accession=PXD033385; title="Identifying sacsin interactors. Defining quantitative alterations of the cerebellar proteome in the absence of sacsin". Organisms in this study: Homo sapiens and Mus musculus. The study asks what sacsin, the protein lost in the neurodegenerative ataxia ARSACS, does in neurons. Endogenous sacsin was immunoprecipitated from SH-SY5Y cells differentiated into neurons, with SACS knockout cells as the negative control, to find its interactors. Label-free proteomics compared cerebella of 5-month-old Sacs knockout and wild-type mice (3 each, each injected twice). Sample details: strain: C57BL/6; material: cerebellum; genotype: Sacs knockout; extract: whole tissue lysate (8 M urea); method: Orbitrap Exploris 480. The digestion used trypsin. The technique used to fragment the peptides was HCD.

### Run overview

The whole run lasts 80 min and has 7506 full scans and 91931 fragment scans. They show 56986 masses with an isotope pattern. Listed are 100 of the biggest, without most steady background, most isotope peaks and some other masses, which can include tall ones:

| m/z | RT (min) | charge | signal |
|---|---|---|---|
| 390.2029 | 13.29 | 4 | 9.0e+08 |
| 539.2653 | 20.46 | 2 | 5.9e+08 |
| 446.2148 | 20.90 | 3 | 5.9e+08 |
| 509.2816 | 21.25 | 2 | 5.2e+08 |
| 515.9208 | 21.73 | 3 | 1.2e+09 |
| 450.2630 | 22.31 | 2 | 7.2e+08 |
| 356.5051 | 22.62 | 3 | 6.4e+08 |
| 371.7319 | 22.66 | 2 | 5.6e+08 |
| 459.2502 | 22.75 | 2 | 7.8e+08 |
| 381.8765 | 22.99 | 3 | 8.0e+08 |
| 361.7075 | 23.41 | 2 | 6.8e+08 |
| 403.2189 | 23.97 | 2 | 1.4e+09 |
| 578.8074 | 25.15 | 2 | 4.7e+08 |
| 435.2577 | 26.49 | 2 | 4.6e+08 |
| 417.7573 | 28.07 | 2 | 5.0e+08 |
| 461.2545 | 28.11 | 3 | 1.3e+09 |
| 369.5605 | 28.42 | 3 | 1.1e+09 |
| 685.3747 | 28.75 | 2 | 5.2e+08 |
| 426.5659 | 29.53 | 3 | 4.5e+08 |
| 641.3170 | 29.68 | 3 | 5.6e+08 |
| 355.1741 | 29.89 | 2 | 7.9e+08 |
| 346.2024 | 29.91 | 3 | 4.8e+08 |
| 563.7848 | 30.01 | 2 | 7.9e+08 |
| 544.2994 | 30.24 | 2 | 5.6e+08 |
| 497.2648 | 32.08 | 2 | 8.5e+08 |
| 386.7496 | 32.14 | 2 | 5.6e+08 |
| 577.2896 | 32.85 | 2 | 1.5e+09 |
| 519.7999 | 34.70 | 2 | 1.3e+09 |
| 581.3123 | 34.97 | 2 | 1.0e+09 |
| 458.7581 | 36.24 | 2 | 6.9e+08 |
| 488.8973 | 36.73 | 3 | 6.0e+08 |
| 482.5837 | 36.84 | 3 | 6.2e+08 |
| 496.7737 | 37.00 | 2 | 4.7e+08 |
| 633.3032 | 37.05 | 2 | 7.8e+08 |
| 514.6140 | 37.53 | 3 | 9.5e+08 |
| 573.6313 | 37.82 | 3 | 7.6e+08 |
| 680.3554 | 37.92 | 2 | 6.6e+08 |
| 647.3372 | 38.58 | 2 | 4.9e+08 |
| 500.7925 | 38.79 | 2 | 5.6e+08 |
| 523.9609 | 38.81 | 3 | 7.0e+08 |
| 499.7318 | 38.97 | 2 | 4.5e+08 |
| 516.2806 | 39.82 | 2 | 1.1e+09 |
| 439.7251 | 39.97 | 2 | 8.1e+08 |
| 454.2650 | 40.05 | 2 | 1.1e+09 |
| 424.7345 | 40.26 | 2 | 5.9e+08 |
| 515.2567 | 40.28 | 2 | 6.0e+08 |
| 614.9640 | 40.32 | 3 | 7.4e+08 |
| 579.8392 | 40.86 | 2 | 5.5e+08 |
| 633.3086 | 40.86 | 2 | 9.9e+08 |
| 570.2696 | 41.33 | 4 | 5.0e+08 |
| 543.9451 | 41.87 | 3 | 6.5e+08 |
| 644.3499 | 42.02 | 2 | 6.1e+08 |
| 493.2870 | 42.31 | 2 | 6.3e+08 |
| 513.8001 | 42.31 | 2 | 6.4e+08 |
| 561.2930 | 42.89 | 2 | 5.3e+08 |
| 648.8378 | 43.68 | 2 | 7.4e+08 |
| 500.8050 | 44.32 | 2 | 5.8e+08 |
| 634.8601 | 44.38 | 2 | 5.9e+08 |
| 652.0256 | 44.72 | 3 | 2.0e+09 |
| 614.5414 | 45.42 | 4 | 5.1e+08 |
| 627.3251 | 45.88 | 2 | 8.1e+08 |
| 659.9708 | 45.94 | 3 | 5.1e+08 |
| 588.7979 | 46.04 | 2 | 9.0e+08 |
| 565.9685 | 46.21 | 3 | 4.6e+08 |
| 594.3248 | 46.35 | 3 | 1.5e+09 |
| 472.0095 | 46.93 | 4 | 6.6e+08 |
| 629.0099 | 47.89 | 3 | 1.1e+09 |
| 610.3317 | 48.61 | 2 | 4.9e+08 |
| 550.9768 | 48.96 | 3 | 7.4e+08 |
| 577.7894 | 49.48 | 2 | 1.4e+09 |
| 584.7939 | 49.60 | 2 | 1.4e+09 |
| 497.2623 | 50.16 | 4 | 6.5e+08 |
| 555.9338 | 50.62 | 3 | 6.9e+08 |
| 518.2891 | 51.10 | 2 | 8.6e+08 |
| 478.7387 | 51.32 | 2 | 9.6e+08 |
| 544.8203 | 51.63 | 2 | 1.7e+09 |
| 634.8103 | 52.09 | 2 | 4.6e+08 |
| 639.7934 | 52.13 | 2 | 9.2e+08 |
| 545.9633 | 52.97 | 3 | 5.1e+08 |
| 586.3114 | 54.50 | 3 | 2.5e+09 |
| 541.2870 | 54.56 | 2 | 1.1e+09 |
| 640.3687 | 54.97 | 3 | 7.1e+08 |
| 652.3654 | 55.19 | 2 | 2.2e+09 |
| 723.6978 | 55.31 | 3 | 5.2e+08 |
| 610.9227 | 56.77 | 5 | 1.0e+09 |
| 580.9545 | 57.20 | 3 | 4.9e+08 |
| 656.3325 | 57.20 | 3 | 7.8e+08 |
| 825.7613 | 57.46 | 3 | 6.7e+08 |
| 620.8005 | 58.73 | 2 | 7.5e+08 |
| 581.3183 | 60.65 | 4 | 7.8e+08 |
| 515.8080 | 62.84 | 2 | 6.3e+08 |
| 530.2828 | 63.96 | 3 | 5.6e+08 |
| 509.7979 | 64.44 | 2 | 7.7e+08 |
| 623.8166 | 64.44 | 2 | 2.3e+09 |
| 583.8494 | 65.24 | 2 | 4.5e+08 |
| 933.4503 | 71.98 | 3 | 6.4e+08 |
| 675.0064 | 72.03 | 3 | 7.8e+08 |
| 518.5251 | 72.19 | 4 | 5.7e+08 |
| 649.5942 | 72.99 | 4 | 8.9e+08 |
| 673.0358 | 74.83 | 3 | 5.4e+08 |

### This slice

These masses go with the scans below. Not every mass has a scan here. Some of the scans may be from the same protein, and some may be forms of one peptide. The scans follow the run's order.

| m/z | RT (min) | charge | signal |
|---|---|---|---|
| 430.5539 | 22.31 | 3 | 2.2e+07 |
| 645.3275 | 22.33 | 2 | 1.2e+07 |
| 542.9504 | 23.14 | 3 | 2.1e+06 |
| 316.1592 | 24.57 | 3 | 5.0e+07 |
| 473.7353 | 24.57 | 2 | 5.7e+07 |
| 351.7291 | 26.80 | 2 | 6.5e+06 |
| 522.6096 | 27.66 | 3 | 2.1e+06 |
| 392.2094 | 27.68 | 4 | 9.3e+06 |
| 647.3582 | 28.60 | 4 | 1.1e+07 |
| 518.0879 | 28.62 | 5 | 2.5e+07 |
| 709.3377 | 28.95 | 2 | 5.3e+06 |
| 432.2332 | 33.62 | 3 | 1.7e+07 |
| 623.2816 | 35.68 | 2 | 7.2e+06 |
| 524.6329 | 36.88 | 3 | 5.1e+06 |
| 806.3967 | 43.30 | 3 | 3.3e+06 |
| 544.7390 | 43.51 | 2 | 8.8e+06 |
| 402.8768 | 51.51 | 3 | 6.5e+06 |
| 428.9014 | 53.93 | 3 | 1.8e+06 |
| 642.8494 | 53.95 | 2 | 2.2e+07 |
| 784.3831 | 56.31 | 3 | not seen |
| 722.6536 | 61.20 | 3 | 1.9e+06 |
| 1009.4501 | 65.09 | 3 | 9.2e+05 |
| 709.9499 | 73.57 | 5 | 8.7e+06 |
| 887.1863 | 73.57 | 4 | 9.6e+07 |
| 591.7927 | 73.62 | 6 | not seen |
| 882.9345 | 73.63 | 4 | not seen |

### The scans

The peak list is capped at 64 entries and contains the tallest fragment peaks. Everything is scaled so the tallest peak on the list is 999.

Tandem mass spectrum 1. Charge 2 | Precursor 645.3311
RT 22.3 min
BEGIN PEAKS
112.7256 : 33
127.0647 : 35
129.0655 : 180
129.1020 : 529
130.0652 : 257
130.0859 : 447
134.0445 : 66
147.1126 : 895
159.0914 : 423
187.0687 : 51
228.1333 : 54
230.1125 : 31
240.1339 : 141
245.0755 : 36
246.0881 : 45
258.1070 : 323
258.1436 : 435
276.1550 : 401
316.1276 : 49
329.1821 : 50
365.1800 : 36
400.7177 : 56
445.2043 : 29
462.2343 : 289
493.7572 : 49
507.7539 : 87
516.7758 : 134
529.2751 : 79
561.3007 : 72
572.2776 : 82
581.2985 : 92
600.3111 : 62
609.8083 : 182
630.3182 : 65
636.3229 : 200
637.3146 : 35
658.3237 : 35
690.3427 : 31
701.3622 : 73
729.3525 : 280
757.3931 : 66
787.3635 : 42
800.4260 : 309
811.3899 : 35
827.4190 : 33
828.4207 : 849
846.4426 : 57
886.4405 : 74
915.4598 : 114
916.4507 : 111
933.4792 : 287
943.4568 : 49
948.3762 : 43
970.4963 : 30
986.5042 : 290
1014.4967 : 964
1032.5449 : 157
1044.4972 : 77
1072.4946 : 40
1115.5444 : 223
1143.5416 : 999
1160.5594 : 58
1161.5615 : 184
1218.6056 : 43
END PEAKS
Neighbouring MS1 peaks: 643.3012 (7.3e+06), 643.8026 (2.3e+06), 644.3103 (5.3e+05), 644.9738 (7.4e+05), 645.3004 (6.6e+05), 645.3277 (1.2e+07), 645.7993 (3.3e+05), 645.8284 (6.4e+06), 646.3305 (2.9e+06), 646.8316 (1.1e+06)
Fragment assignments:
| m/z | ion |
|---|---|
| 1143.5416 | b10 |
| 1014.4967 | b9 |
| 147.1126 | y1 |
| 828.4207 | b8 |
| 129.1020 | y1-H2O |
| 130.0859 | y1-NH3 |
| 258.1436 | y2-H2O |
| 159.0914 | imm(W) |
| 276.1550 | y2 |
| 258.1070 | b3 |
| 986.5042 | a9 |
| 462.2343 | y3 |
| 933.4792 | y7 |
| 729.3525 | b7 |
| 1115.5444 | a10 |
| 636.3229 | precursor-H2O 2+ |
| 609.8083 | y10 2+ |
| 129.0655 | b2 |
| 1032.5449 | y8 |
| 516.7758 | y8 2+ |
| 915.4598 | y7-H2O |
| 916.4507 | y7-NH3 |
| 581.2985 | y9 2+ |
| 507.7539 | b9 2+ |
| 572.2776 | b10 2+ |
| 561.3007 | y4 |
| 600.3111 | b6 |
| 846.4426 | y6 |
| 316.1276 | int(WE) |
| 1218.6056 | y10 |
| 365.1800 | b7 2+ |
| 811.3899 | b8-NH3 |
| 690.3427 | y5 |
| 230.1125 | a3 |
| 445.2043 | y3-NH3 |
Interpretation: AGEVSREVWEK 0.90
Protein: Long-chain specific acyl-CoA dehydrogenase, mitochondrial (Acadl, P51174)
Another precursor seems to contribute: MNEDGLTPEQR (2+), giving b2 246.0881, y4 529.2751, y5 630.3182, y7 800.4260, y9 1044.4972

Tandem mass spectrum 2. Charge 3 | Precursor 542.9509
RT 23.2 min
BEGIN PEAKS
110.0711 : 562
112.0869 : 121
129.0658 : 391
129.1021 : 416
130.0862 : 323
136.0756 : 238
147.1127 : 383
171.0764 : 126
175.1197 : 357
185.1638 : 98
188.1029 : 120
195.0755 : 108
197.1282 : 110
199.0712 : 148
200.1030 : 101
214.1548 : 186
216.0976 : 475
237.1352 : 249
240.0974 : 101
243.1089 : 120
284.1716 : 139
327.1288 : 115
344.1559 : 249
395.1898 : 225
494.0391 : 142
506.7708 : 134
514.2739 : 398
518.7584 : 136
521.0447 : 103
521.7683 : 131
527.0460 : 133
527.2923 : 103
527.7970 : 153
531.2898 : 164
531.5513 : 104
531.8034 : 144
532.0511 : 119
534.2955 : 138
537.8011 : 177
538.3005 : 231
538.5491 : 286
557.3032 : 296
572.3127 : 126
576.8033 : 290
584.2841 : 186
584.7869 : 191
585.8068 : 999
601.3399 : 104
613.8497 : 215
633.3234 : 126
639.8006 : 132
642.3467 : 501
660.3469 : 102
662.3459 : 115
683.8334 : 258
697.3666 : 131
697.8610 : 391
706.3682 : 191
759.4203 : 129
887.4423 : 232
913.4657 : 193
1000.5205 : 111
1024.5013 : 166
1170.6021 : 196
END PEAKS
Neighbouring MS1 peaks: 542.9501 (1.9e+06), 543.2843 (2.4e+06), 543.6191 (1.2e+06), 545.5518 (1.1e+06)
Fragment assignments:
| m/z | ion |
|---|---|
| 585.8068 | y10 2+ |
| 110.0711 | imm(H) |
| 642.3467 | y11 2+ |
| 216.0976 | b2 |
| 129.1021 | y1-H2O |
| 697.8610 | y12-NH3 2+ |
| 147.1127 | y1 |
| 130.0862 | y1-NH3 |
| 576.8033 | y10-H2O 2+ |
| 344.1559 | b3 |
| 1170.6021 | y10 |
| 913.4657 | y7 |
| 199.0712 | b2-NH3 |
| 284.1716 | y2 |
| 506.7708 | y8 2+ |
| 697.3666 | y12-H2O 2+ |
| 112.0869 | imm(R-NH3) |
| 188.1029 | a2 |
| 243.1089 | int(NQ) |
| 327.1288 | b3-NH3 |
Interpretation: TNQIGTVNDRLMHK 0.99
Protein: IST1 homolog (Ist1, Q9CX00)

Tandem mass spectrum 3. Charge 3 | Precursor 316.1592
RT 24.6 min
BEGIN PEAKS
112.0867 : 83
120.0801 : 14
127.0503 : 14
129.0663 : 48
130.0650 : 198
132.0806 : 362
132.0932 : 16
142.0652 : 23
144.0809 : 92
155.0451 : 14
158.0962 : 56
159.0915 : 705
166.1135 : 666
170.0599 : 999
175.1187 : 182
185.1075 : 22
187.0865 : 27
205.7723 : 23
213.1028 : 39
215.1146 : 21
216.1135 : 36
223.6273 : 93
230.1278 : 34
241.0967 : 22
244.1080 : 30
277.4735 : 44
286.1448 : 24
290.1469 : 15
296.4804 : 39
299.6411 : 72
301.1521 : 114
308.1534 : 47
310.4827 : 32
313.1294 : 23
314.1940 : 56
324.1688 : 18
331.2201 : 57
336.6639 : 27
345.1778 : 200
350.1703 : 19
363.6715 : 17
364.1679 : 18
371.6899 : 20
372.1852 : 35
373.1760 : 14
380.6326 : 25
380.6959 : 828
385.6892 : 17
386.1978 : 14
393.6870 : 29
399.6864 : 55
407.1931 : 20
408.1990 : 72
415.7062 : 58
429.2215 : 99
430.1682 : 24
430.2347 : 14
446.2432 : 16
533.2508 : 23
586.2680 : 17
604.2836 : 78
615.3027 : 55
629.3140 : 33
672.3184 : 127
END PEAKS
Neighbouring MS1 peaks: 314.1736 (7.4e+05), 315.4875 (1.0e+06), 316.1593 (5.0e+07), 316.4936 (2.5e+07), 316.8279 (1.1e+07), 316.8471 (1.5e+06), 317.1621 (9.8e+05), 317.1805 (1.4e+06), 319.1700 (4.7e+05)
Fragment assignments:
| m/z | ion |
|---|---|
| 380.6959 | y6 2+ |
| 159.0915 | imm(W) |
| 166.1135 | y2 2+ |
| 345.1778 | y5 2+ |
| 175.1187 | y1 |
| 672.3184 | y5-NH3 |
| 429.2215 | y3-NH3 |
| 223.6273 | y3 2+ |
| 112.0867 | imm(R-NH3) |
| 331.2201 | y2 |
| 314.1940 | y2-NH3 |
| 615.3027 | y4-NH3 |
| 129.0663 | int(AG) |
| 308.1534 | y4-NH3 2+ |
| 216.1135 | int(GW-CO) |
| 372.1852 | y6-NH3 2+ |
| 230.1278 | a2 |
| 310.4827 | precursor-NH3 3+ |
| 244.1080 | int(GW) |
| 336.6639 | y5-NH3 2+ |
| 215.1146 | y3-NH3 2+ |
| 371.6899 | y6-H2O 2+ |
| 446.2432 | y3 |
Interpretation: WAGWDRR 0.98
Protein: Protease 1 (P15636, Achromobacter lyticus), a common contaminant

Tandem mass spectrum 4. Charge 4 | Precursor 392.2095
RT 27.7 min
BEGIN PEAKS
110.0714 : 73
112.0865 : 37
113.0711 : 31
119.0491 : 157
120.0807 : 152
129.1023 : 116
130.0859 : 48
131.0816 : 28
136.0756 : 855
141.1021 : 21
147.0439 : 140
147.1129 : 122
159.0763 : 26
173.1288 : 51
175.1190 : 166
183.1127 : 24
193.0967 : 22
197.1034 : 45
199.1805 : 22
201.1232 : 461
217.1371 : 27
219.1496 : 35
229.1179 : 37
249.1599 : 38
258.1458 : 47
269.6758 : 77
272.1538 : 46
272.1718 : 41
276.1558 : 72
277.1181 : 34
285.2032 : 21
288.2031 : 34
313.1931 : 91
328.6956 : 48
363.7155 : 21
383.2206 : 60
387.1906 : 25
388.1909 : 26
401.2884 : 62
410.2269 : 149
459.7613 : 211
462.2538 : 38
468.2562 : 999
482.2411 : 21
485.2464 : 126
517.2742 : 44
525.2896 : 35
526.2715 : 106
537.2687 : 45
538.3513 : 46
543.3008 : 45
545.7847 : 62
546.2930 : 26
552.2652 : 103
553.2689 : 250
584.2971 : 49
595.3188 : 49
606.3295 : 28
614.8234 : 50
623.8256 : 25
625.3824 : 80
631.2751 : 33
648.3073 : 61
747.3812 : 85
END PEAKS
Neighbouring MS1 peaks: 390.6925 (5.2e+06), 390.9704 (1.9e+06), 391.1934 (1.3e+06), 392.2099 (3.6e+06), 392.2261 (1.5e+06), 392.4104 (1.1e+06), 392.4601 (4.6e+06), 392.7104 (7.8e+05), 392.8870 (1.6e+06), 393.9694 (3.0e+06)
Fragment assignments:
| m/z | ion |
|---|---|
| 468.2562 | y12 3+ |
| 136.0756 | imm(Y) |
| 459.7613 | y7 2+ |
| 175.1190 | y1 |
| 410.2269 | y6 2+ |
| 526.2715 | y4-NH3 |
| 747.3812 | b7 |
| 545.7847 | y9 2+ |
| 648.3073 | b6 |
| 595.3188 | y10 2+ |
| 328.6956 | y5 2+ |
| 272.1538 | y4 2+ |
| 537.2687 | y9-NH3 2+ |
| 543.3008 | y4 |
| 517.2742 | y8 2+ |
| 112.0865 | imm(R-NH3) |
| 525.2896 | y4-H2O |
| 193.0967 | a2 |
Interpretation: YGRVGDVYIPRDR 0.99
Protein: Serine/arginine-rich splicing factor 2 (Srsf2, Q62093)

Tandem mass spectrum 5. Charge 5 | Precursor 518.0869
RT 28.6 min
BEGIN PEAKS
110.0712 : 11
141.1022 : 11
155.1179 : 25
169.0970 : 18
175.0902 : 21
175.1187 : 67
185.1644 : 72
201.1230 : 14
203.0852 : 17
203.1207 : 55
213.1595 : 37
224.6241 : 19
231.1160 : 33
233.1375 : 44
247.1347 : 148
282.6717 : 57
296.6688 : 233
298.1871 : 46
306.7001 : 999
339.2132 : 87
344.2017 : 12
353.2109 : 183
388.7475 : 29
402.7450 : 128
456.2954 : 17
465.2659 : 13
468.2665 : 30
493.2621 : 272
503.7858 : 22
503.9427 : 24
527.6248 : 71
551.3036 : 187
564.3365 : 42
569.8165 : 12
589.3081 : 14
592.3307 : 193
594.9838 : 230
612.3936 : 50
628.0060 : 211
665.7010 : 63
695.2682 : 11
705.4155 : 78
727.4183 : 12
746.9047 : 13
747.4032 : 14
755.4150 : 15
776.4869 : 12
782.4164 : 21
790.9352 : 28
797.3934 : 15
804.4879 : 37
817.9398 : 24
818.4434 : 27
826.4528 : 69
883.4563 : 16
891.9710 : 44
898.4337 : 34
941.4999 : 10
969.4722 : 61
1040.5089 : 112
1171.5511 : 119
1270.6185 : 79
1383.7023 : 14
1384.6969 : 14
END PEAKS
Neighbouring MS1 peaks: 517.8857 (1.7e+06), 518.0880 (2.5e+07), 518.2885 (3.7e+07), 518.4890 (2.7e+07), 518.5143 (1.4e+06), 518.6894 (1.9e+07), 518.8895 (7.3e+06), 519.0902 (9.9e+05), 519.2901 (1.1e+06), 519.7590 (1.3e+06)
Fragment assignments:
| m/z | ion |
|---|---|
| 306.7001 | y5 2+ |
| 493.2621 | b4 |
| 296.6688 | b5 2+ |
| 594.9838 | y16 3+ |
| 628.0060 | y17 3+ |
| 592.3307 | b5 |
| 551.3036 | y15 3+ |
| 353.2109 | b6 2+ |
| 247.1347 | b4 2+ |
| 402.7450 | b7 2+ |
| 705.4155 | b6 |
| 185.1644 | int(VI-CO) |
| 527.6248 | y14 3+ |
| 826.4528 | y15 2+ |
| 175.1187 | y1 |
| 665.7010 | y18 3+ |
| 203.1207 | int(VM-CO) |
| 612.3936 | y5 |
| 298.1871 | y5-NH3 2+ |
| 891.9710 | y16 2+ |
| 564.3365 | a5 |
| 213.1595 | int(VI) |
| 804.4879 | b7 |
| 231.1160 | int(VM) |
| 468.2665 | b8 2+ |
| 790.9352 | y14 2+ |
| 818.4434 | y15-NH3 2+ M+1 |
| 503.9427 | y13 3+ |
| 817.9398 | y15-NH3 2+ |
| 503.7858 | b9 2+ |
| 175.0902 | int(MA-CO) |
| 782.4164 | y14-NH3 2+ |
| 169.0970 | int(PA) |
| 203.0852 | int(MA) |
| 883.4563 | y16-NH3 2+ |
| 755.4150 | y13 2+ |
| 747.4032 | y13-NH3 2+ M+1 |
| 201.1230 | int(SI) |
| 465.2659 | a4 |
| 746.9047 | y13-NH3 2+ |
| 344.2017 | b6-H2O 2+ |
| 569.8165 | y10 2+ |
| 727.4183 | y6 |
| 776.4869 | a7 |
| 110.0712 | imm(H) |
| 141.1022 | int(PA-CO) |
| 941.4999 | y17 2+ |
Interpretation: QRAHVIVMAATNRPNSIDPALRR 0.98
Protein: Transitional endoplasmic reticulum ATPase (Vcp, Q01853)

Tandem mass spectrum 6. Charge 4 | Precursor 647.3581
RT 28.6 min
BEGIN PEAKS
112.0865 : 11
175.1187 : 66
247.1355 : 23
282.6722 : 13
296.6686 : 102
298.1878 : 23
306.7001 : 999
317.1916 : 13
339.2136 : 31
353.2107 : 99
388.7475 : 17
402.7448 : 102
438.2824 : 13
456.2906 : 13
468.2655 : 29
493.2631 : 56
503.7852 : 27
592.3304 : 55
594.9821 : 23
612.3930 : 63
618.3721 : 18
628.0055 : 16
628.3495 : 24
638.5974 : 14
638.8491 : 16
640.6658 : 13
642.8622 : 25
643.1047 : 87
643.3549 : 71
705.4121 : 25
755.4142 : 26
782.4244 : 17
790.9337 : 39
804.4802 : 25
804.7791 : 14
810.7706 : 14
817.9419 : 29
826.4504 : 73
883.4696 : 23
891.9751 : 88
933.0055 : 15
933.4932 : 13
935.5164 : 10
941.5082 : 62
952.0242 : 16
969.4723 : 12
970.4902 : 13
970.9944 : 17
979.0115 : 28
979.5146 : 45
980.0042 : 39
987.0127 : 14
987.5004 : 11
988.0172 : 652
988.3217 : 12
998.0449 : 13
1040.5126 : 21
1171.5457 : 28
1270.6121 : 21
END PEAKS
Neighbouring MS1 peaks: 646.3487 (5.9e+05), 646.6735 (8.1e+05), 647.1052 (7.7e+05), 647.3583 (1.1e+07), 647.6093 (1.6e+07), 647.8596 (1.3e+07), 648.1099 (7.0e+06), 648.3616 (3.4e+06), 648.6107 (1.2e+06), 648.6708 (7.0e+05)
Same neutral mass as scan 5, in a different charge state and at about the same time. Shared peaks include scan 5's y5 2+, y13 2+, y14 2+, y15 2+, y16 2+, y16 3+, y17 2+ and y17 3+.
Fragment assignments:
| m/z | ion |
|---|---|
| 306.7001 | y5 2+ |
| 988.0172 | b18 2+ |
| 296.6686 | b5 2+ |
| 402.7448 | b7 2+ |
| 353.2107 | b6 2+ |
| 891.9751 | y16 2+ |
| 643.1047 | precursor-NH3 4+ |
| 826.4504 | y15 2+ |
| 643.3549 | precursor-NH3 4+ M+1 |
| 175.1187 | y1 |
| 612.3930 | y5 |
| 941.5082 | y17 2+ |
| 493.2631 | b4 |
| 592.3304 | b5 |
| 979.5146 | b18-H2O 2+ M+1 |
| 790.9337 | y14 2+ |
| 468.2655 | b8 2+ |
| 817.9419 | y15-NH3 2+ |
| 979.0115 | b18-H2O 2+ |
| 503.7852 | b9 2+ |
| 755.4142 | y13 2+ |
| 804.4802 | b7 |
| 642.8622 | precursor-H2O 4+ |
| 705.4121 | b6 |
| 247.1355 | b4 2+ |
| 298.1878 | y5-NH3 2+ |
| 594.9821 | y16 3+ |
| 782.4244 | y14-NH3 2+ |
| 628.0055 | y17 3+ |
| 804.7791 | b22 3+ |
| 998.0449 | y18 2+ |
| 438.2824 | int(PALR) |
| 112.0865 | imm(R-NH3) |
| 935.5164 | b8 |
Interpretation: QRAHVIVMAATNRPNSIDPALRR 0.90
Protein: Transitional endoplasmic reticulum ATPase (Vcp, Q01853)

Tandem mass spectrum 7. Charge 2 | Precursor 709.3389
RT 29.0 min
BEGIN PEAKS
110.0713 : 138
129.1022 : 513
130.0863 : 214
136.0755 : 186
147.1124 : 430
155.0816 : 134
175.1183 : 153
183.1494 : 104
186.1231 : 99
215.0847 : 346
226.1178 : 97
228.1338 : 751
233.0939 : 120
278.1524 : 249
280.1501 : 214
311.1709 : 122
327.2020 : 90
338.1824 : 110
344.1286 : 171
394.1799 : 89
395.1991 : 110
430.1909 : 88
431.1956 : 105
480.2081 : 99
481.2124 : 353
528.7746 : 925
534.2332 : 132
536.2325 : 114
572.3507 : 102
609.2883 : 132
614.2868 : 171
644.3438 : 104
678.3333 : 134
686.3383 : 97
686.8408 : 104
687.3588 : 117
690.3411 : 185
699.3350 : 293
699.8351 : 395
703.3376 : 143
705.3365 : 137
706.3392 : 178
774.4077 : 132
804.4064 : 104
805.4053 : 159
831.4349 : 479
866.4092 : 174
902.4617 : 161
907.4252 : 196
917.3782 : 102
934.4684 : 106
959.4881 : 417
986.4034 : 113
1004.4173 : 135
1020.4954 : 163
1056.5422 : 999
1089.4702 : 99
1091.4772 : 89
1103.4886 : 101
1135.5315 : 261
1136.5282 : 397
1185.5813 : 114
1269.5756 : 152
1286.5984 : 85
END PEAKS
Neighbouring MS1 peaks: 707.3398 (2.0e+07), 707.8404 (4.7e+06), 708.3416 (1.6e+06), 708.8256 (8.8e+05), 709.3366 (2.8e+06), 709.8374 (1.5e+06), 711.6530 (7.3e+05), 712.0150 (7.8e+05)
Fragment assignments:
| m/z | ion |
|---|---|
| 1056.5422 | y11 |
| 528.7746 | y11 2+ |
| 831.4349 | y8 |
| 959.4881 | y10 |
| 215.0847 | b2-H2O |
| 344.1286 | b3-H2O |
| 902.4617 | y9 |
| 175.1183 | y1 |
| 774.4077 | y7 |
| 233.0939 | b2 |
| 1185.5813 | y12 |
| 572.3507 | y5 |
| 226.1178 | int(PGA) |
Interpretation: MTEPGAGSDLQGVR 0.99
Protein: Long-chain specific acyl-CoA dehydrogenase, mitochondrial (Acadl, P51174)

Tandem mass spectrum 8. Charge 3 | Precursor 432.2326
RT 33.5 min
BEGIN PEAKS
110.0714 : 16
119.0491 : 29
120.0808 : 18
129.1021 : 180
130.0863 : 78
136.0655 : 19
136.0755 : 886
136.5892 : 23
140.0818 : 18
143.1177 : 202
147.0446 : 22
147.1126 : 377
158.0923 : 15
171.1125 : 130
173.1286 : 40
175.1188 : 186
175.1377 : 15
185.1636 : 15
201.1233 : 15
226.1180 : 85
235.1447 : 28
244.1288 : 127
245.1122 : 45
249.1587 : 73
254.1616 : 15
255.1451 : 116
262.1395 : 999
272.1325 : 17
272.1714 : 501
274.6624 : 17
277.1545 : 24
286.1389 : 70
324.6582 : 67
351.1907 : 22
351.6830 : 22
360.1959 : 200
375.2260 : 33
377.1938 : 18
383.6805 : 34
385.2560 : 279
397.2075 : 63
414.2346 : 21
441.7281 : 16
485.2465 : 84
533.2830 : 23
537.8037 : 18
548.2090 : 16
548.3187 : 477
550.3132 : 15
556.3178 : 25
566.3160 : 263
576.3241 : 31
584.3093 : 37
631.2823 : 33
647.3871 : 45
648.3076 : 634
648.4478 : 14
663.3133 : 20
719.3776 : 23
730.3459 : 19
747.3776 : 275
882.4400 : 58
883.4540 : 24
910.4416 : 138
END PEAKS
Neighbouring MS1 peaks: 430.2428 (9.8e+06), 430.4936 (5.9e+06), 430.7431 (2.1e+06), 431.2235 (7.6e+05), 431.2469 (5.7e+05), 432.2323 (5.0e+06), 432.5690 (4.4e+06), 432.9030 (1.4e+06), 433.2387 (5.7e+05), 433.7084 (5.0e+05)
Against scan 4, the neutral mass is about 271.13 Da lighter. The peaks in common include scan 4's b6, b7 and y1. Moved by the same mass, divided by the ion's charge: that scan's y4 to 272.1714 (y2 here), y4 2+ to 136.5892 (y2 2+ here), y6 2+ to 274.6624 (y4 2+ here).
Fragment assignments:
| m/z | ion |
|---|---|
| 136.0755 | imm(Y) |
| 648.3076 | b6 |
| 272.1714 | y2 |
| 548.3187 | y4 |
| 385.2560 | y3 |
| 747.3776 | b7 |
| 566.3160 | y10 2+ |
| 175.1188 | y1 |
| 910.4416 | b8 |
| 255.1451 | y2-NH3 |
| 249.1587 | int(YI-CO) |
| 324.6582 | b6 2+ |
| 882.4400 | a8 |
| 647.3871 | y5 |
| 631.2823 | b6-NH3 |
| 277.1545 | int(YI) |
| 136.5892 | y2 2+ |
| 719.3776 | a7 |
| 533.2830 | b5 |
| 730.3459 | b7-NH3 |
| 537.8037 | y9 2+ |
| 377.1938 | b3 |
| 274.6624 | y4 2+ |
| 254.1616 | y2-H2O |
| 158.0923 | y1-NH3 |
Interpretation: YGRVGDVYIPR 0.99
Protein: Serine/arginine-rich splicing factor 2 (Srsf2, Q62093) (or a close relative)

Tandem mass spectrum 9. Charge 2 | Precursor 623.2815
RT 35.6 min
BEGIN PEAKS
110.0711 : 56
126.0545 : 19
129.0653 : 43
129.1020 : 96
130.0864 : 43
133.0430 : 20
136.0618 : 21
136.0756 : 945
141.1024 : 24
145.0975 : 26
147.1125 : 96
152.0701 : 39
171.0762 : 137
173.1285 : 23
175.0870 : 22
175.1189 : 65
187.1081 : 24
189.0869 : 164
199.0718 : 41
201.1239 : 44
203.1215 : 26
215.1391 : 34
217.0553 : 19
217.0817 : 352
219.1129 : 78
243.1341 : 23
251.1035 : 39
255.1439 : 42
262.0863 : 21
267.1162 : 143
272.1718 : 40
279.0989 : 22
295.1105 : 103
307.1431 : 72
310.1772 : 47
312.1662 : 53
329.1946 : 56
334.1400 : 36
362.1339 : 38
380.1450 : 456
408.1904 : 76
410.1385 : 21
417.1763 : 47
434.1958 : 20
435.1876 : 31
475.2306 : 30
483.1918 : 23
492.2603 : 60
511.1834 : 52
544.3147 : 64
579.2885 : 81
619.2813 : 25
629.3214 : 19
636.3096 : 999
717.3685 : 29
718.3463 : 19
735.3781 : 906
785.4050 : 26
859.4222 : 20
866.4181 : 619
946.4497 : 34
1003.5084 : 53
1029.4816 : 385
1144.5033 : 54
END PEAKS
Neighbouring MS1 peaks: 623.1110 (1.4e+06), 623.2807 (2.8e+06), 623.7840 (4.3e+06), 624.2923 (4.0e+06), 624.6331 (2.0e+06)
Fragment assignments:
| m/z | ion |
|---|---|
| 636.3096 | y6 |
| 136.0756 | imm(Y) |
| 735.3781 | y7 |
| 866.4181 | y8 |
| 380.1450 | b3 |
| 1029.4816 | y9 |
| 217.0817 | b2 |
| 189.0869 | a2 |
| 267.1162 | int(YM-CO) |
| 295.1105 | int(YM) |
| 579.2885 | y5 |
| 175.1189 | y1 |
| 492.2603 | y4 |
| 329.1946 | y3 |
| 1144.5033 | y10 |
| 312.1662 | y3-NH3 |
| 511.1834 | b4 |
| 255.1439 | y2-NH3 |
| 199.0718 | b2-H2O |
| 272.1718 | y2 |
| 251.1035 | int(SY) |
| 362.1339 | b3-H2O |
| 475.2306 | y4-NH3 |
| 717.3685 | y7-H2O |
| 619.2813 | y6-NH3 |
| 483.1918 | a4 |
| 279.0989 | int(DY) |
| 410.1385 | int(DYM) |
| 718.3463 | y7-NH3 |
Interpretation: TDYMVGSYGPR 0.99
Protein: Rho GDP-dissociation inhibitor 1 (Arhgdia, Q99PT1)

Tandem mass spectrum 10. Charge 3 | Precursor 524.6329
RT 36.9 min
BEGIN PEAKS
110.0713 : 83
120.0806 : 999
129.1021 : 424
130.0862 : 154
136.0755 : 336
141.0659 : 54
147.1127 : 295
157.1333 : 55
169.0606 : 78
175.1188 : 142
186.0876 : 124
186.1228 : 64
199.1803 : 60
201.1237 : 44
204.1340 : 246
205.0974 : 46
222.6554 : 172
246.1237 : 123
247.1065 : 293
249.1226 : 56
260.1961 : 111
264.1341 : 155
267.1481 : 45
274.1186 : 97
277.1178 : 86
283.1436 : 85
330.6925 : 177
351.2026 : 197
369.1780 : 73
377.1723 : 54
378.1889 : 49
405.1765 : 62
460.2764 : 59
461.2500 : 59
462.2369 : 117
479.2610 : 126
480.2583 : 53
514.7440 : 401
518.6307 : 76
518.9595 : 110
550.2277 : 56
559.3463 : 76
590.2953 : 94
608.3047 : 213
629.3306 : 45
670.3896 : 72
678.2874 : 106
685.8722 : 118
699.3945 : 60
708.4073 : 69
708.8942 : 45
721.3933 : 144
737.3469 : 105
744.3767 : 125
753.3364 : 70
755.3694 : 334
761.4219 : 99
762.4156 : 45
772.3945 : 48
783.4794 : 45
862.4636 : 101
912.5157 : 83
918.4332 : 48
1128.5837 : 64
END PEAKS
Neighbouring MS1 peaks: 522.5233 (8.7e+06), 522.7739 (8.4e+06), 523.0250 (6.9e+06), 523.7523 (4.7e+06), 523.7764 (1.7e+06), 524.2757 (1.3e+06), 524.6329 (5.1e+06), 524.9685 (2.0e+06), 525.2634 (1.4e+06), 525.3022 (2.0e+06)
Fragment assignments:
| m/z | ion |
|---|---|
| 330.6925 | y5 2+ |
| 222.6554 | y3 2+ |
| 721.3933 | y12-NH3 2+ |
| 175.1188 | y1 |
| 685.8722 | y11-NH3 2+ |
| 518.9595 | precursor-NH3 3+ |
| 912.5157 | b8 |
| 518.6307 | precursor-H2O 3+ |
| 670.3896 | b6 |
| 1128.5837 | b10 |
| 699.3945 | b12 2+ |
| 157.1333 | a2 |
| 772.3945 | y6-NH3 |
| 629.3306 | y10-NH3 2+ |
| 783.4794 | b7 |
Interpretation: LAIRESIESEIRR 0.90
Protein: Transitional endoplasmic reticulum ATPase (Vcp, Q01853)

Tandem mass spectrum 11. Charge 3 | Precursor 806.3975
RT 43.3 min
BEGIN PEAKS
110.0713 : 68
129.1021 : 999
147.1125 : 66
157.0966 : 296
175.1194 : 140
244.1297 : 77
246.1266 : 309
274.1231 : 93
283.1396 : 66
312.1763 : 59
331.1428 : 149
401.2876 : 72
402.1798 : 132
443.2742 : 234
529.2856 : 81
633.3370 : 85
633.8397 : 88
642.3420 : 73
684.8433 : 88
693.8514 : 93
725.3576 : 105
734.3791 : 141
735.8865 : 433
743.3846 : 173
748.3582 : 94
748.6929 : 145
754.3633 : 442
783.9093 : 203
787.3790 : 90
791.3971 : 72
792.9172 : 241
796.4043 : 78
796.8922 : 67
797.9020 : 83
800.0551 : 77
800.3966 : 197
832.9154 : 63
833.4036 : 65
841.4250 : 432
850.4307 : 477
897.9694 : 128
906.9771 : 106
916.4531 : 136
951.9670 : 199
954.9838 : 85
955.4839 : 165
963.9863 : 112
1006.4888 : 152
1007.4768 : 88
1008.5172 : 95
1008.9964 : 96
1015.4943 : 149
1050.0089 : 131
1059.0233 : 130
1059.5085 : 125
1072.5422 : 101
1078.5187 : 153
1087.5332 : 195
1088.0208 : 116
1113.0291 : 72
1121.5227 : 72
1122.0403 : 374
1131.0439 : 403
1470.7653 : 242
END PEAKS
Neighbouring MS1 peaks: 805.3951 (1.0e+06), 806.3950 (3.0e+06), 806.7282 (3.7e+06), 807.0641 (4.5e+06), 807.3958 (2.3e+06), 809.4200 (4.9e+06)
Fragment assignments:
| m/z | ion |
|---|---|
| 129.1021 | y1-H2O |
| 735.8865 | y15 2+ |
| 246.1266 | a2 |
| 1470.7653 | y15 |
| 951.9670 | y19 2+ |
| 331.1428 | b3 |
| 916.4531 | y18 2+ |
| 402.1798 | b4 |
| 1072.5422 | y22 2+ |
| 1008.5172 | y20 2+ |
| 274.1231 | b2 |
| 791.3971 | y16-H2O 2+ |
| 147.1125 | y1 |
| 283.1396 | int(PGAG) |
Interpretation: C[Carbamidomethyl]IGAIAMTEPGAGSDLQGVRTNAK 0.90
Protein: Long-chain specific acyl-CoA dehydrogenase, mitochondrial (Acadl, P51174)

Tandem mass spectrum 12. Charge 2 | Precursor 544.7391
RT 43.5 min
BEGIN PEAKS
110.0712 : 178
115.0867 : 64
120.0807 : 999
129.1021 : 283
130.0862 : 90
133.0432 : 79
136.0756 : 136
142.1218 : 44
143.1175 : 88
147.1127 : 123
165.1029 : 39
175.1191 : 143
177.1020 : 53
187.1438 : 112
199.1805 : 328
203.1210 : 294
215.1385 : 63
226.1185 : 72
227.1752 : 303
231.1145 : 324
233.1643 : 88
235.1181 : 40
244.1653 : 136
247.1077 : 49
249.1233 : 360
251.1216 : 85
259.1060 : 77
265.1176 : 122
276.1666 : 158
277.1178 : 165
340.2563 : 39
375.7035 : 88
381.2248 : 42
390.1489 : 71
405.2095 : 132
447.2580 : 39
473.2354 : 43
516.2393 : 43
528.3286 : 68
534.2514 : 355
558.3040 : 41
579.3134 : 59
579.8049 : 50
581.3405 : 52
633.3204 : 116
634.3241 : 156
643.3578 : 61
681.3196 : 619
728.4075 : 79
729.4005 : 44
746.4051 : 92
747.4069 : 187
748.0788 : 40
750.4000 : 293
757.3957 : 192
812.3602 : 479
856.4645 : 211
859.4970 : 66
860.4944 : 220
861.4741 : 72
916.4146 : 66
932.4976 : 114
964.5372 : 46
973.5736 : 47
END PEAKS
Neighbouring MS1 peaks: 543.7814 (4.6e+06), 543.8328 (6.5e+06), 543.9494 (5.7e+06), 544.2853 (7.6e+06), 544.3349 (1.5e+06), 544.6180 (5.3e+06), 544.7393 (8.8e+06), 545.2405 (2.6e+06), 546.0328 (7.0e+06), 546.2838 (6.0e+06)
Fragment assignments:
| m/z | ion |
|---|---|
| 120.0807 | imm(F) |
| 681.3196 | y5 |
| 812.3602 | y6 |
| 249.1233 | a2 |
| 534.2514 | y4 |
| 277.1178 | b2 |
| 276.1666 | y2 |
| 175.1191 | y1 |
| 405.2095 | y3 |
| 259.1060 | b2-H2O |
| 390.1489 | b3-H2O |
| 516.2393 | y4-H2O |
Interpretation: EFMFEETR 0.99
Protein: Long-chain specific acyl-CoA dehydrogenase, mitochondrial (Acadl, P51174)

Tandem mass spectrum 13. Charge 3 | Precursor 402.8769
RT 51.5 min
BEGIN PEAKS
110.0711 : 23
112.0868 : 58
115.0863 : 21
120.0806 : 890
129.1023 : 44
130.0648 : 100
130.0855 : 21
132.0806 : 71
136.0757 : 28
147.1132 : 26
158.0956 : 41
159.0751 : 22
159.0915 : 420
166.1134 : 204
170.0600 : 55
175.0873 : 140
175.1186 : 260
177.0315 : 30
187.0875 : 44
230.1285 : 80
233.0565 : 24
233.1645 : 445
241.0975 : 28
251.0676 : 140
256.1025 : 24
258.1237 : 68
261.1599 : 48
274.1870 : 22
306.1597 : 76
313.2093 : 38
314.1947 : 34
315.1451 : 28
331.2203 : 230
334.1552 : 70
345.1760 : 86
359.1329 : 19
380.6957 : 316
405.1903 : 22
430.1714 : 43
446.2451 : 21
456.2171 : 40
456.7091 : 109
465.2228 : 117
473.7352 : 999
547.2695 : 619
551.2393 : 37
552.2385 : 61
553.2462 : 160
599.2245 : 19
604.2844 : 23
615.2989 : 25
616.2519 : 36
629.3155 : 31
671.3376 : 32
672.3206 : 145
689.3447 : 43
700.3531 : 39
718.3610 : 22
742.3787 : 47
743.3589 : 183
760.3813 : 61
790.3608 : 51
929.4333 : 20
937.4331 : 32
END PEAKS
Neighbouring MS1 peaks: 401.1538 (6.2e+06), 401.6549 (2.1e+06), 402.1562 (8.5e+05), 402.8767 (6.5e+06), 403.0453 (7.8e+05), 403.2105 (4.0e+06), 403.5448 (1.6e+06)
Relative to scan 3, the neutral mass is about 260.15 Da heavier. Recurring here: scan 3's y1, y2, y2 2+, y3, y5 2+ and y6 2+.
Fragment assignments:
| m/z | ion |
|---|---|
| 473.7352 | y7 2+ |
| 120.0806 | imm(F) |
| 547.2695 | y8 2+ |
| 233.1645 | a2 |
| 159.0915 | imm(W) |
| 380.6957 | y6 2+ |
| 175.1186 | y1 |
| 331.2203 | y2 |
| 166.1134 | y2 2+ |
| 743.3589 | b6-H2O |
| 672.3206 | y5-NH3 |
| 465.2228 | y7-NH3 2+ |
| 345.1760 | y5 2+ |
| 230.1285 | int(WA-CO) |
| 306.1597 | int(FW-CO) |
| 334.1552 | int(FW) |
| 258.1237 | int(WA) |
| 760.3813 | y6 |
| 112.0868 | imm(R-NH3) |
| 261.1599 | b2 |
| 742.3787 | y6-H2O |
| 689.3447 | y5 |
| 430.1714 | int(AGWD) |
| 313.2093 | y2-H2O |
| 314.1947 | y2-NH3 |
| 671.3376 | y5-H2O |
| 315.1451 | int(WAG) |
| 615.2989 | y4-NH3 |
| 405.1903 | int(FWA) |
| 446.2451 | y3 |
| 929.4333 | y7-NH3 |
| 359.1329 | int(GWD) |
Interpretation: LFWAGWDRR 0.99
Protein: Protease 1 (P15636, Achromobacter lyticus), a common contaminant

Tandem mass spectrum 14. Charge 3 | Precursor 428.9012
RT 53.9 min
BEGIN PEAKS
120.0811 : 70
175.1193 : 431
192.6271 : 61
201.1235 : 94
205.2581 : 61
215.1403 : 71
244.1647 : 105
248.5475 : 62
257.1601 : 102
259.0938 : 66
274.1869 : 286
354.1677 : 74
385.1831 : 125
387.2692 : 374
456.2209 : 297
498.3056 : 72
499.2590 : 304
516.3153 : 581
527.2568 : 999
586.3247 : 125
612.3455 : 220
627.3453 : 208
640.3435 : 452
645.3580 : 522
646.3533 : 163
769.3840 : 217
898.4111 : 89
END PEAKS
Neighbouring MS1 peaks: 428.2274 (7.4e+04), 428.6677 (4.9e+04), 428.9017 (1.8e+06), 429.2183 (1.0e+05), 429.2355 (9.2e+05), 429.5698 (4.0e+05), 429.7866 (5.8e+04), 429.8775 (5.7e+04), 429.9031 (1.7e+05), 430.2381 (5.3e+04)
Fragment assignments:
| m/z | ion |
|---|---|
| 527.2568 | b5 |
| 516.3153 | y4 |
| 645.3580 | y5 |
| 640.3435 | b6 |
| 175.1193 | y1 |
| 387.2692 | y3 |
| 499.2590 | a5 |
| 456.2209 | b4 |
| 274.1869 | y2 |
| 612.3455 | a6 |
| 769.3840 | b7 |
| 627.3453 | y5-H2O |
| 385.1831 | b3 |
| 586.3247 | y10 2+ |
| 257.1601 | y2-NH3 |
| 498.3056 | y4-H2O |
| 259.0938 | int(EE) |
Interpretation: [Acetyl]-ADRAALEELVR 0.99
Protein: Histidine--tRNA ligase, cytoplasmic (Hars1, Q61035)

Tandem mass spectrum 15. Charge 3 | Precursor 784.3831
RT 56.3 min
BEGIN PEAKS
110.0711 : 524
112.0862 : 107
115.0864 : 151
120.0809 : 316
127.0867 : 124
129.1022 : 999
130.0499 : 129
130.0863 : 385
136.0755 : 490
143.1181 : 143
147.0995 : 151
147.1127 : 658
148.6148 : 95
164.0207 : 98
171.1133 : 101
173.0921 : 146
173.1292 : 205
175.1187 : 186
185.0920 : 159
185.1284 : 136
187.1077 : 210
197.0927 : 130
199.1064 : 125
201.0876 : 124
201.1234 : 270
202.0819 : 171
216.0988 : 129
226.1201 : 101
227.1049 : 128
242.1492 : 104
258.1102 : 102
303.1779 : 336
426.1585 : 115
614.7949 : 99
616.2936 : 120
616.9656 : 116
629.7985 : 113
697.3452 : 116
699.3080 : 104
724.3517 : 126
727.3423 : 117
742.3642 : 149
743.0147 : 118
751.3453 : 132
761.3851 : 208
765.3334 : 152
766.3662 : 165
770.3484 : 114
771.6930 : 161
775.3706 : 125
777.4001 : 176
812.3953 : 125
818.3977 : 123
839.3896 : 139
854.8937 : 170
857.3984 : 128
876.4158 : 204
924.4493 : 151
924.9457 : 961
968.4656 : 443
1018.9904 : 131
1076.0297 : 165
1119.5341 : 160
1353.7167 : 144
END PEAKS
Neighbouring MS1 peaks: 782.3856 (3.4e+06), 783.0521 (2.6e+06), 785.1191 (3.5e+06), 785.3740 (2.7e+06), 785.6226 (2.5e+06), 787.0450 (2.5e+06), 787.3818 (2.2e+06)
Fragment assignments:
| m/z | ion |
|---|---|
| 924.9457 | y15 2+ |
| 968.4656 | y16 2+ |
| 303.1779 | y2 |
| 120.0809 | imm(F) |
| 201.1234 | b2 |
| 173.1292 | a2 |
| 876.4158 | b8 |
| 175.1187 | y1 |
| 1076.0297 | y18 2+ |
| 1119.5341 | y19 2+ |
| 1018.9904 | y17 2+ |
| 112.0862 | imm(R-NH3) |
Interpretation: LSNTSPEFQEMSLLERADQR 0.90
Protein: Phosphatidylinositol-3-phosphatase SAC1 (Sacm1l, Q9EP69)

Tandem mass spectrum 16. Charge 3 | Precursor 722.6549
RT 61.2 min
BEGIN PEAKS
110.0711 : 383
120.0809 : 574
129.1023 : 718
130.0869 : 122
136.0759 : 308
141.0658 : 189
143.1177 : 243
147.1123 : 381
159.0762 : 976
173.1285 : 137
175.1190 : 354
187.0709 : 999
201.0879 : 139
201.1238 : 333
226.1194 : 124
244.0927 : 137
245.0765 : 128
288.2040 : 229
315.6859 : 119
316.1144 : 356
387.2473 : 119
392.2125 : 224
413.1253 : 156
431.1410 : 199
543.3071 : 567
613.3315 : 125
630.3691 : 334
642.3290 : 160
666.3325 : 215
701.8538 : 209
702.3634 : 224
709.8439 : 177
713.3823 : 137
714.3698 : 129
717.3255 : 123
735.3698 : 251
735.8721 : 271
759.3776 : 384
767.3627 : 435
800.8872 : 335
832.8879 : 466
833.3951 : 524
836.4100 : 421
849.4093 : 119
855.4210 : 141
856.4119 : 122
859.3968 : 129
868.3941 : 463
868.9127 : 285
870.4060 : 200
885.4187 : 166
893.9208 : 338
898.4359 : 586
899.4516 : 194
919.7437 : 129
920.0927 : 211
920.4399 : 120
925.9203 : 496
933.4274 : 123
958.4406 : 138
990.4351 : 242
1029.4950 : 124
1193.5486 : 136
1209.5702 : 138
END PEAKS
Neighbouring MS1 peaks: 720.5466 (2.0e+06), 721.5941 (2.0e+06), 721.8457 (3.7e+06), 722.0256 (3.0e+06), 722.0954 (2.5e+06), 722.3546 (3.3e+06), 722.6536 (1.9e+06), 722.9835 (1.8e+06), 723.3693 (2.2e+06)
Fragment assignments:
| m/z | ion |
|---|---|
| 187.0709 | b2 |
| 159.0762 | a2 |
| 543.3071 | y10 2+ |
| 833.3951 | y15 2+ M+1 |
| 925.9203 | y17 2+ |
| 832.8879 | y15 2+ |
| 868.3941 | y16 2+ |
| 836.4100 | y16-CH4SO 2+ |
| 759.3776 | y14 2+ |
| 316.1144 | b3 |
| 175.1190 | y1 |
| 893.9208 | y17-CH4SO 2+ |
| 800.8872 | y15-CH4SO 2+ |
| 630.3691 | y5 |
| 990.4351 | y18 2+ |
| 288.2040 | y2 |
| 666.3325 | y12 2+ |
| 701.8538 | y13 2+ |
| 431.1410 | b4 |
| 413.1253 | b4-H2O |
| 958.4406 | y18-CH4SO 2+ |
| 244.0927 | int(DGA) |
| 859.3968 | y16-H2O 2+ |
| 613.3315 | y5-NH3 |
| 315.6859 | y5 2+ |
Interpretation: DAEDAM[Oxidation]DAMDGAVLDGRELR 0.80; else DAEDAMDAM[Oxidation]DGAVLDGRELR 0.15
Protein: Serine/arginine-rich splicing factor 2 (Srsf2, Q62093)

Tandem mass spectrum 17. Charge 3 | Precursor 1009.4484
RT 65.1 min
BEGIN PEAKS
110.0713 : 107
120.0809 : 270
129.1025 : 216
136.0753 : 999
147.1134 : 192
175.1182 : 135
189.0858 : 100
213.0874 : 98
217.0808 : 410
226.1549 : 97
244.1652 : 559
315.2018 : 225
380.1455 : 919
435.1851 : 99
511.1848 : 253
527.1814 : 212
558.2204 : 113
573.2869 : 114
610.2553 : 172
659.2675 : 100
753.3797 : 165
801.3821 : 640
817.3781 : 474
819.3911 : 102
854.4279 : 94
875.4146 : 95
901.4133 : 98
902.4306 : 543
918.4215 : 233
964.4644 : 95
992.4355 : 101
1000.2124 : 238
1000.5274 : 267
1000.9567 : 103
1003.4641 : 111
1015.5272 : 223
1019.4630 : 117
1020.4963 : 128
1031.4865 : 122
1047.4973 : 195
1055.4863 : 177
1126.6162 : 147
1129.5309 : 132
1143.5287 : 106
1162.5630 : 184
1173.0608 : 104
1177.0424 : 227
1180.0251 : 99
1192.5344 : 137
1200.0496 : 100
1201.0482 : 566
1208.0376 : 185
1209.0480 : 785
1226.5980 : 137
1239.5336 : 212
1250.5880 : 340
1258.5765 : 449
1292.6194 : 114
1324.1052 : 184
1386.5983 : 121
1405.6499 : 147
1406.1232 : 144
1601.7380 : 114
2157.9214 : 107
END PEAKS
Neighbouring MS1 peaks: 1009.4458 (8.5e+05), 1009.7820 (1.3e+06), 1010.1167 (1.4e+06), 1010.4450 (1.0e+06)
Fragment assignments:
| m/z | ion |
|---|---|
| 136.0753 | imm(Y) |
| 380.1455 | b3 |
| 801.3821 | y7 |
| 1201.0482 | y21 2+ |
| 244.1652 | y2 |
| 902.4306 | y8 |
| 217.0808 | b2 |
| 1250.5880 | y22 2+ |
| 120.0809 | imm(F) |
| 315.2018 | y3 |
| 129.1025 | y1-H2O |
| 527.1814 | b4 |
| 1047.4973 | y18 2+ |
| 147.1134 | y1 |
| 1324.1052 | y23 2+ |
| 1405.6499 | y24 2+ |
| 1192.5344 | y21-NH3 2+ |
| 573.2869 | y5 |
| 558.2204 | int(PMEEA) |
| 189.0858 | a2 |
| 226.1549 | y2-H2O |
Interpretation: TDYM[Oxidation]VGSYGPRAEEYEFLTPMEEAPK 0.90; else TDYMVGSYGPRAEEYEFLTPM[Oxidation]EEAPK 0.05
Protein: Rho GDP-dissociation inhibitor 1 (Arhgdia, Q99PT1)

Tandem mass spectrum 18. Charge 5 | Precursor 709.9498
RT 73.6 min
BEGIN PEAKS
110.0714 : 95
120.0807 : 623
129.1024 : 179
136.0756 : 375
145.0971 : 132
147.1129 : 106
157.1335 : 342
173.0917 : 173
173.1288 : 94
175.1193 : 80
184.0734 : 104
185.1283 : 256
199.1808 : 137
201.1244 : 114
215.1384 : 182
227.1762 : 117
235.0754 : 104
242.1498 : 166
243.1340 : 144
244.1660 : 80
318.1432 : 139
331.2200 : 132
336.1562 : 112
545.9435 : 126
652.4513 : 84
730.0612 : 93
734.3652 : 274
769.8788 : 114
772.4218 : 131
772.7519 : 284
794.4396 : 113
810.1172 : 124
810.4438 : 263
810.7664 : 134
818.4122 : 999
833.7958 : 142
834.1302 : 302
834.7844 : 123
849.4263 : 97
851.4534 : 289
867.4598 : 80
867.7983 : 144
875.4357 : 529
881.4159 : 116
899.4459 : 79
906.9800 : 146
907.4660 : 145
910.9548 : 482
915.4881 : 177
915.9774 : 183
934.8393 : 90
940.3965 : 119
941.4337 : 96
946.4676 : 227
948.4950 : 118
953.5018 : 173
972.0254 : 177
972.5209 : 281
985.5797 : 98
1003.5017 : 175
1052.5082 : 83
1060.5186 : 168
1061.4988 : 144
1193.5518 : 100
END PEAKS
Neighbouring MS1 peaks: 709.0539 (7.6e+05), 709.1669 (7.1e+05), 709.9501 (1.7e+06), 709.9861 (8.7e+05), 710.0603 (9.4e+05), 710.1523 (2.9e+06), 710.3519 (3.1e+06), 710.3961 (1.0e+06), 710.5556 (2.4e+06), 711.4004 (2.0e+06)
Fragment assignments:
| m/z | ion |
|---|---|
| 818.4122 | y13 2+ |
| 120.0807 | imm(F) |
| 875.4357 | y14 2+ |
| 910.9548 | y15 2+ |
| 136.0756 | imm(Y) |
| 734.3652 | y11 2+ |
| 946.4676 | y7 |
| 215.1384 | int(TL) |
| 1003.5017 | y17 2+ |
| 173.0917 | b2 |
| 1060.5186 | y18 2+ |
| 243.1340 | int(LE) |
| 318.1432 | b3-H2O |
| 199.1808 | int(LL-CO) |
| 145.0971 | a2 |
| 331.2200 | y2 |
| 545.9435 | y13 3+ |
| 940.3965 | b9-H2O |
| 227.1762 | int(LL) |
| 769.8788 | y12 2+ |
| 336.1562 | b3 |
| 175.1193 | y1 |
Interpretation: ATYATSDFTLLELNNAANPAFNLFWAGWDRR 0.90
Protein: Protease 1 (P15636, Achromobacter lyticus), a common contaminant

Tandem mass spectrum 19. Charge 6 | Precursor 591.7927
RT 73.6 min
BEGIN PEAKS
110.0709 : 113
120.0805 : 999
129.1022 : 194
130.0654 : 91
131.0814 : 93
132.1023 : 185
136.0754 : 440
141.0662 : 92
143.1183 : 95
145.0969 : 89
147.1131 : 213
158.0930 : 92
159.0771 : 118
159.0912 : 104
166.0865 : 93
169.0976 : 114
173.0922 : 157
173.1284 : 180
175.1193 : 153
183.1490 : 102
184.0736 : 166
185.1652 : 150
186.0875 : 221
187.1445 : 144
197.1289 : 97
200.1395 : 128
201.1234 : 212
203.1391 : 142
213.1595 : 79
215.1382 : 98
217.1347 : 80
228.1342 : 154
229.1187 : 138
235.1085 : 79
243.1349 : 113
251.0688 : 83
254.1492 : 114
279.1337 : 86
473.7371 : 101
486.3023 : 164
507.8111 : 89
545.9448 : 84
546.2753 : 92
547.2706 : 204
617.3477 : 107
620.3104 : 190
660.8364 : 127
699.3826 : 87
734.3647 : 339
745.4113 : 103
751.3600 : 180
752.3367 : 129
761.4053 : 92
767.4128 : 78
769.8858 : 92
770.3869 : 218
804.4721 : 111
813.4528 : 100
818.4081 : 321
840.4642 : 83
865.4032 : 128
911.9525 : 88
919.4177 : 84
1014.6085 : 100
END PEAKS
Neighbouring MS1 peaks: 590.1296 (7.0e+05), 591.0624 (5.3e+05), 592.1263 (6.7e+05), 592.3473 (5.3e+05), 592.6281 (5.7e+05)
Same neutral mass as scan 18, at another charge and at about the same time. The peaks in common include scan 18's b2, y1, y11 2+, y12 2+, y13 2+ and y13 3+.
Fragment assignments:
| m/z | ion |
|---|---|
| 120.0805 | imm(F) |
| 136.0754 | imm(Y) |
| 734.3647 | y11 2+ |
| 818.4081 | y13 2+ |
| 547.2706 | y8 2+ |
| 173.0922 | b2 |
| 175.1193 | y1 |
| 660.8364 | y10 2+ |
| 159.0912 | imm(W) |
| 473.7371 | y7 2+ |
| 546.2753 | y13 3+ M+1 |
| 158.0930 | y1-NH3 |
| 769.8858 | y12 2+ |
| 145.0969 | a2 |
| 545.9448 | y13 3+ |
Interpretation: ATYATSDFTLLELNNAANPAFNLFWAGWDRR 0.90
Protein: Protease 1 (P15636, Achromobacter lyticus), a common contaminant

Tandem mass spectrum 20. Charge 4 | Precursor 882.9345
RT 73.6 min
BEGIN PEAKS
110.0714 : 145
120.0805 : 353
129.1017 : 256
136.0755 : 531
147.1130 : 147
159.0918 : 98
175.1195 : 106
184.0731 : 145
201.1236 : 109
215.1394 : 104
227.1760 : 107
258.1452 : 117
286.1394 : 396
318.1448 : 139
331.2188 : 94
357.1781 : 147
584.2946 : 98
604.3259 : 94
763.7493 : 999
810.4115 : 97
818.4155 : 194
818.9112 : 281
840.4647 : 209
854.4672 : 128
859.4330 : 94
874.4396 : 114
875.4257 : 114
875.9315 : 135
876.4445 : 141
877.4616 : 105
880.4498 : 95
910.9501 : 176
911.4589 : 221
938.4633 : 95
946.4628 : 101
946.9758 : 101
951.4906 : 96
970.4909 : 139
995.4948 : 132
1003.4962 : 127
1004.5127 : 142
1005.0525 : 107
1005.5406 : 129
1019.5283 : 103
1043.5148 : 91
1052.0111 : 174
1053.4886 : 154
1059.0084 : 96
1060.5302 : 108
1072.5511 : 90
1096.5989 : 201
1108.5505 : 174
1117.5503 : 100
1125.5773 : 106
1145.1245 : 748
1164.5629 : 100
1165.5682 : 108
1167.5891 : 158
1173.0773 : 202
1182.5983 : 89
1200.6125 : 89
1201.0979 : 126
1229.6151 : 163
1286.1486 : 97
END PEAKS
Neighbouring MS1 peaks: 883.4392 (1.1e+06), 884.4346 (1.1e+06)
Fragment assignments:
| m/z | ion |
|---|---|
| 136.0755 | imm(Y) |
| 120.0805 | imm(F) |
| 818.9112 | y13 2+ M+1 |
| 911.4589 | y15 2+ M+1 |
| 1173.0773 | y20 2+ |
| 818.4155 | y13 2+ |
| 910.9501 | y15 2+ |
| 1052.0111 | y18 2+ |
| 1108.5505 | y19 2+ |
| 1229.6151 | y21 2+ |
| 1053.4886 | b10-H2O |
| 318.1448 | b3-H2O |
| 875.9315 | y14 2+ M+1 |
| 1003.4962 | y17 2+ |
| 875.4257 | y14 2+ |
| 175.1195 | y1 |
| 946.4628 | y7 |
| 1164.5629 | y20-NH3 2+ |
| 159.0918 | imm(W) |
| 1286.1486 | y22 2+ |
| 331.2188 | y2 |
Interpretation: ATYATSDFTLLELN[Ammonia-loss]NAANPAFNLFWAGWDRR 0.35
Protein: Protease 1 (P15636, Achromobacter lyticus), a common contaminant, if the peptide is right

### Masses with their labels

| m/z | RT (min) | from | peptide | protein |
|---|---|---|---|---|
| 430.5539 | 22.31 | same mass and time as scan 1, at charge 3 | AGEVSREVWEK | Acadl |
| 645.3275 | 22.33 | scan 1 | AGEVSREVWEK | Acadl |
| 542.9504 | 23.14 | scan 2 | TNQIGTVNDRLMHK | Ist1 |
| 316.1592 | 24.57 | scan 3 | WAGWDRR | Protease 1 (P15636) of Achromobacter lyticus, a contaminant |
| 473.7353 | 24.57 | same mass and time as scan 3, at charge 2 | WAGWDRR | Protease 1 (P15636) of Achromobacter lyticus, a contaminant |
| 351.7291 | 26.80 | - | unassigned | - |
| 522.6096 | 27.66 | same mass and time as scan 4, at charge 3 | YGRVGDVYIPRDR | Srsf2 |
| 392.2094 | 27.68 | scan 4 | YGRVGDVYIPRDR | Srsf2 |
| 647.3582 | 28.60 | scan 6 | QRAHVIVMAATNRPNSIDPALRR | Vcp |
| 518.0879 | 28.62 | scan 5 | QRAHVIVMAATNRPNSIDPALRR | Vcp |
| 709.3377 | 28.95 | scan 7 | MTEPGAGSDLQGVR | Acadl |
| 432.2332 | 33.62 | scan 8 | YGRVGDVYIPR | Srsf2 (or a close relative) |
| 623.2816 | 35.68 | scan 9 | TDYMVGSYGPR | Arhgdia |
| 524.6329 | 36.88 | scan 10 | LAIRESIESEIRR | Vcp |
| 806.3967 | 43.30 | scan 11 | C[Carbamidomethyl]IGAIAMTEPGAGSDLQGVRTNAK | Acadl |
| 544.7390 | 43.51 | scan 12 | EFMFEETR | Acadl |
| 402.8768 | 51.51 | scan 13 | LFWAGWDRR | Protease 1 (P15636) of Achromobacter lyticus, a contaminant |
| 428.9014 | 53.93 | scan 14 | [Acetyl]-ADRAALEELVR | Hars1 |
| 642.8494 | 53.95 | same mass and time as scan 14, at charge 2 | [Acetyl]-ADRAALEELVR | Hars1 |
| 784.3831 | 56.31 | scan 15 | LSNTSPEFQEMSLLERADQR | Sacm1l |
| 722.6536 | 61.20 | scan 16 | DAEDAM[Oxidation]DAMDGAVLDGRELR (site uncertain) | Srsf2 |
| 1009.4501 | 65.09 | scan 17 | TDYM[Oxidation]VGSYGPRAEEYEFLTPMEEAPK (site uncertain) | Arhgdia |
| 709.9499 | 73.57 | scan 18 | ATYATSDFTLLELNNAANPAFNLFWAGWDRR | Protease 1 (P15636) of Achromobacter lyticus, a contaminant |
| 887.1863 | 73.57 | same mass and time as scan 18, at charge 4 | ATYATSDFTLLELNNAANPAFNLFWAGWDRR | Protease 1 (P15636) of Achromobacter lyticus, a contaminant |
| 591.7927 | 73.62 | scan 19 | ATYATSDFTLLELNNAANPAFNLFWAGWDRR | Protease 1 (P15636) of Achromobacter lyticus, a contaminant |
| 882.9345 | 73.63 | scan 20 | ATYATSDFTLLELN[Ammonia-loss]NAANPAFNLFWAGWDRR (only a guess) | Protease 1 (P15636) of Achromobacter lyticus, a contaminant, if the peptide is right |

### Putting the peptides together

- Scans 1, 7, 11 and 12: 4 peptides of Long-chain specific acyl-CoA dehydrogenase, mitochondrial (Acadl, P51174). These scans cover residues 82-92, 166-189 and 304-311 of its 430 residues.
- Scans 3, 13, 18 and 19: 3 peptides of Protease 1 (P15636, Achromobacter lyticus), a common contaminant. These scans cover residues 312-342 of its 653 residues. Scan 20 may belong here too.
- Scans 4, 8 and 16: 3 peptides of Serine/arginine-rich splicing factor 2 (Srsf2, Q62093). These scans cover residues 37-49 and 67-86 of its 221 residues. 1 of the peptides could also come from a close relative.
- Scans 5, 6 and 10: 2 peptides of Transitional endoplasmic reticulum ATPase (Vcp, Q01853). These scans cover residues 337-359 and 697-709 of its 806 residues.
- Scans 9 and 17: 2 peptides of Rho GDP-dissociation inhibitor 1 (Arhgdia, Q99PT1). These scans cover residues 142-167 of its 204 residues.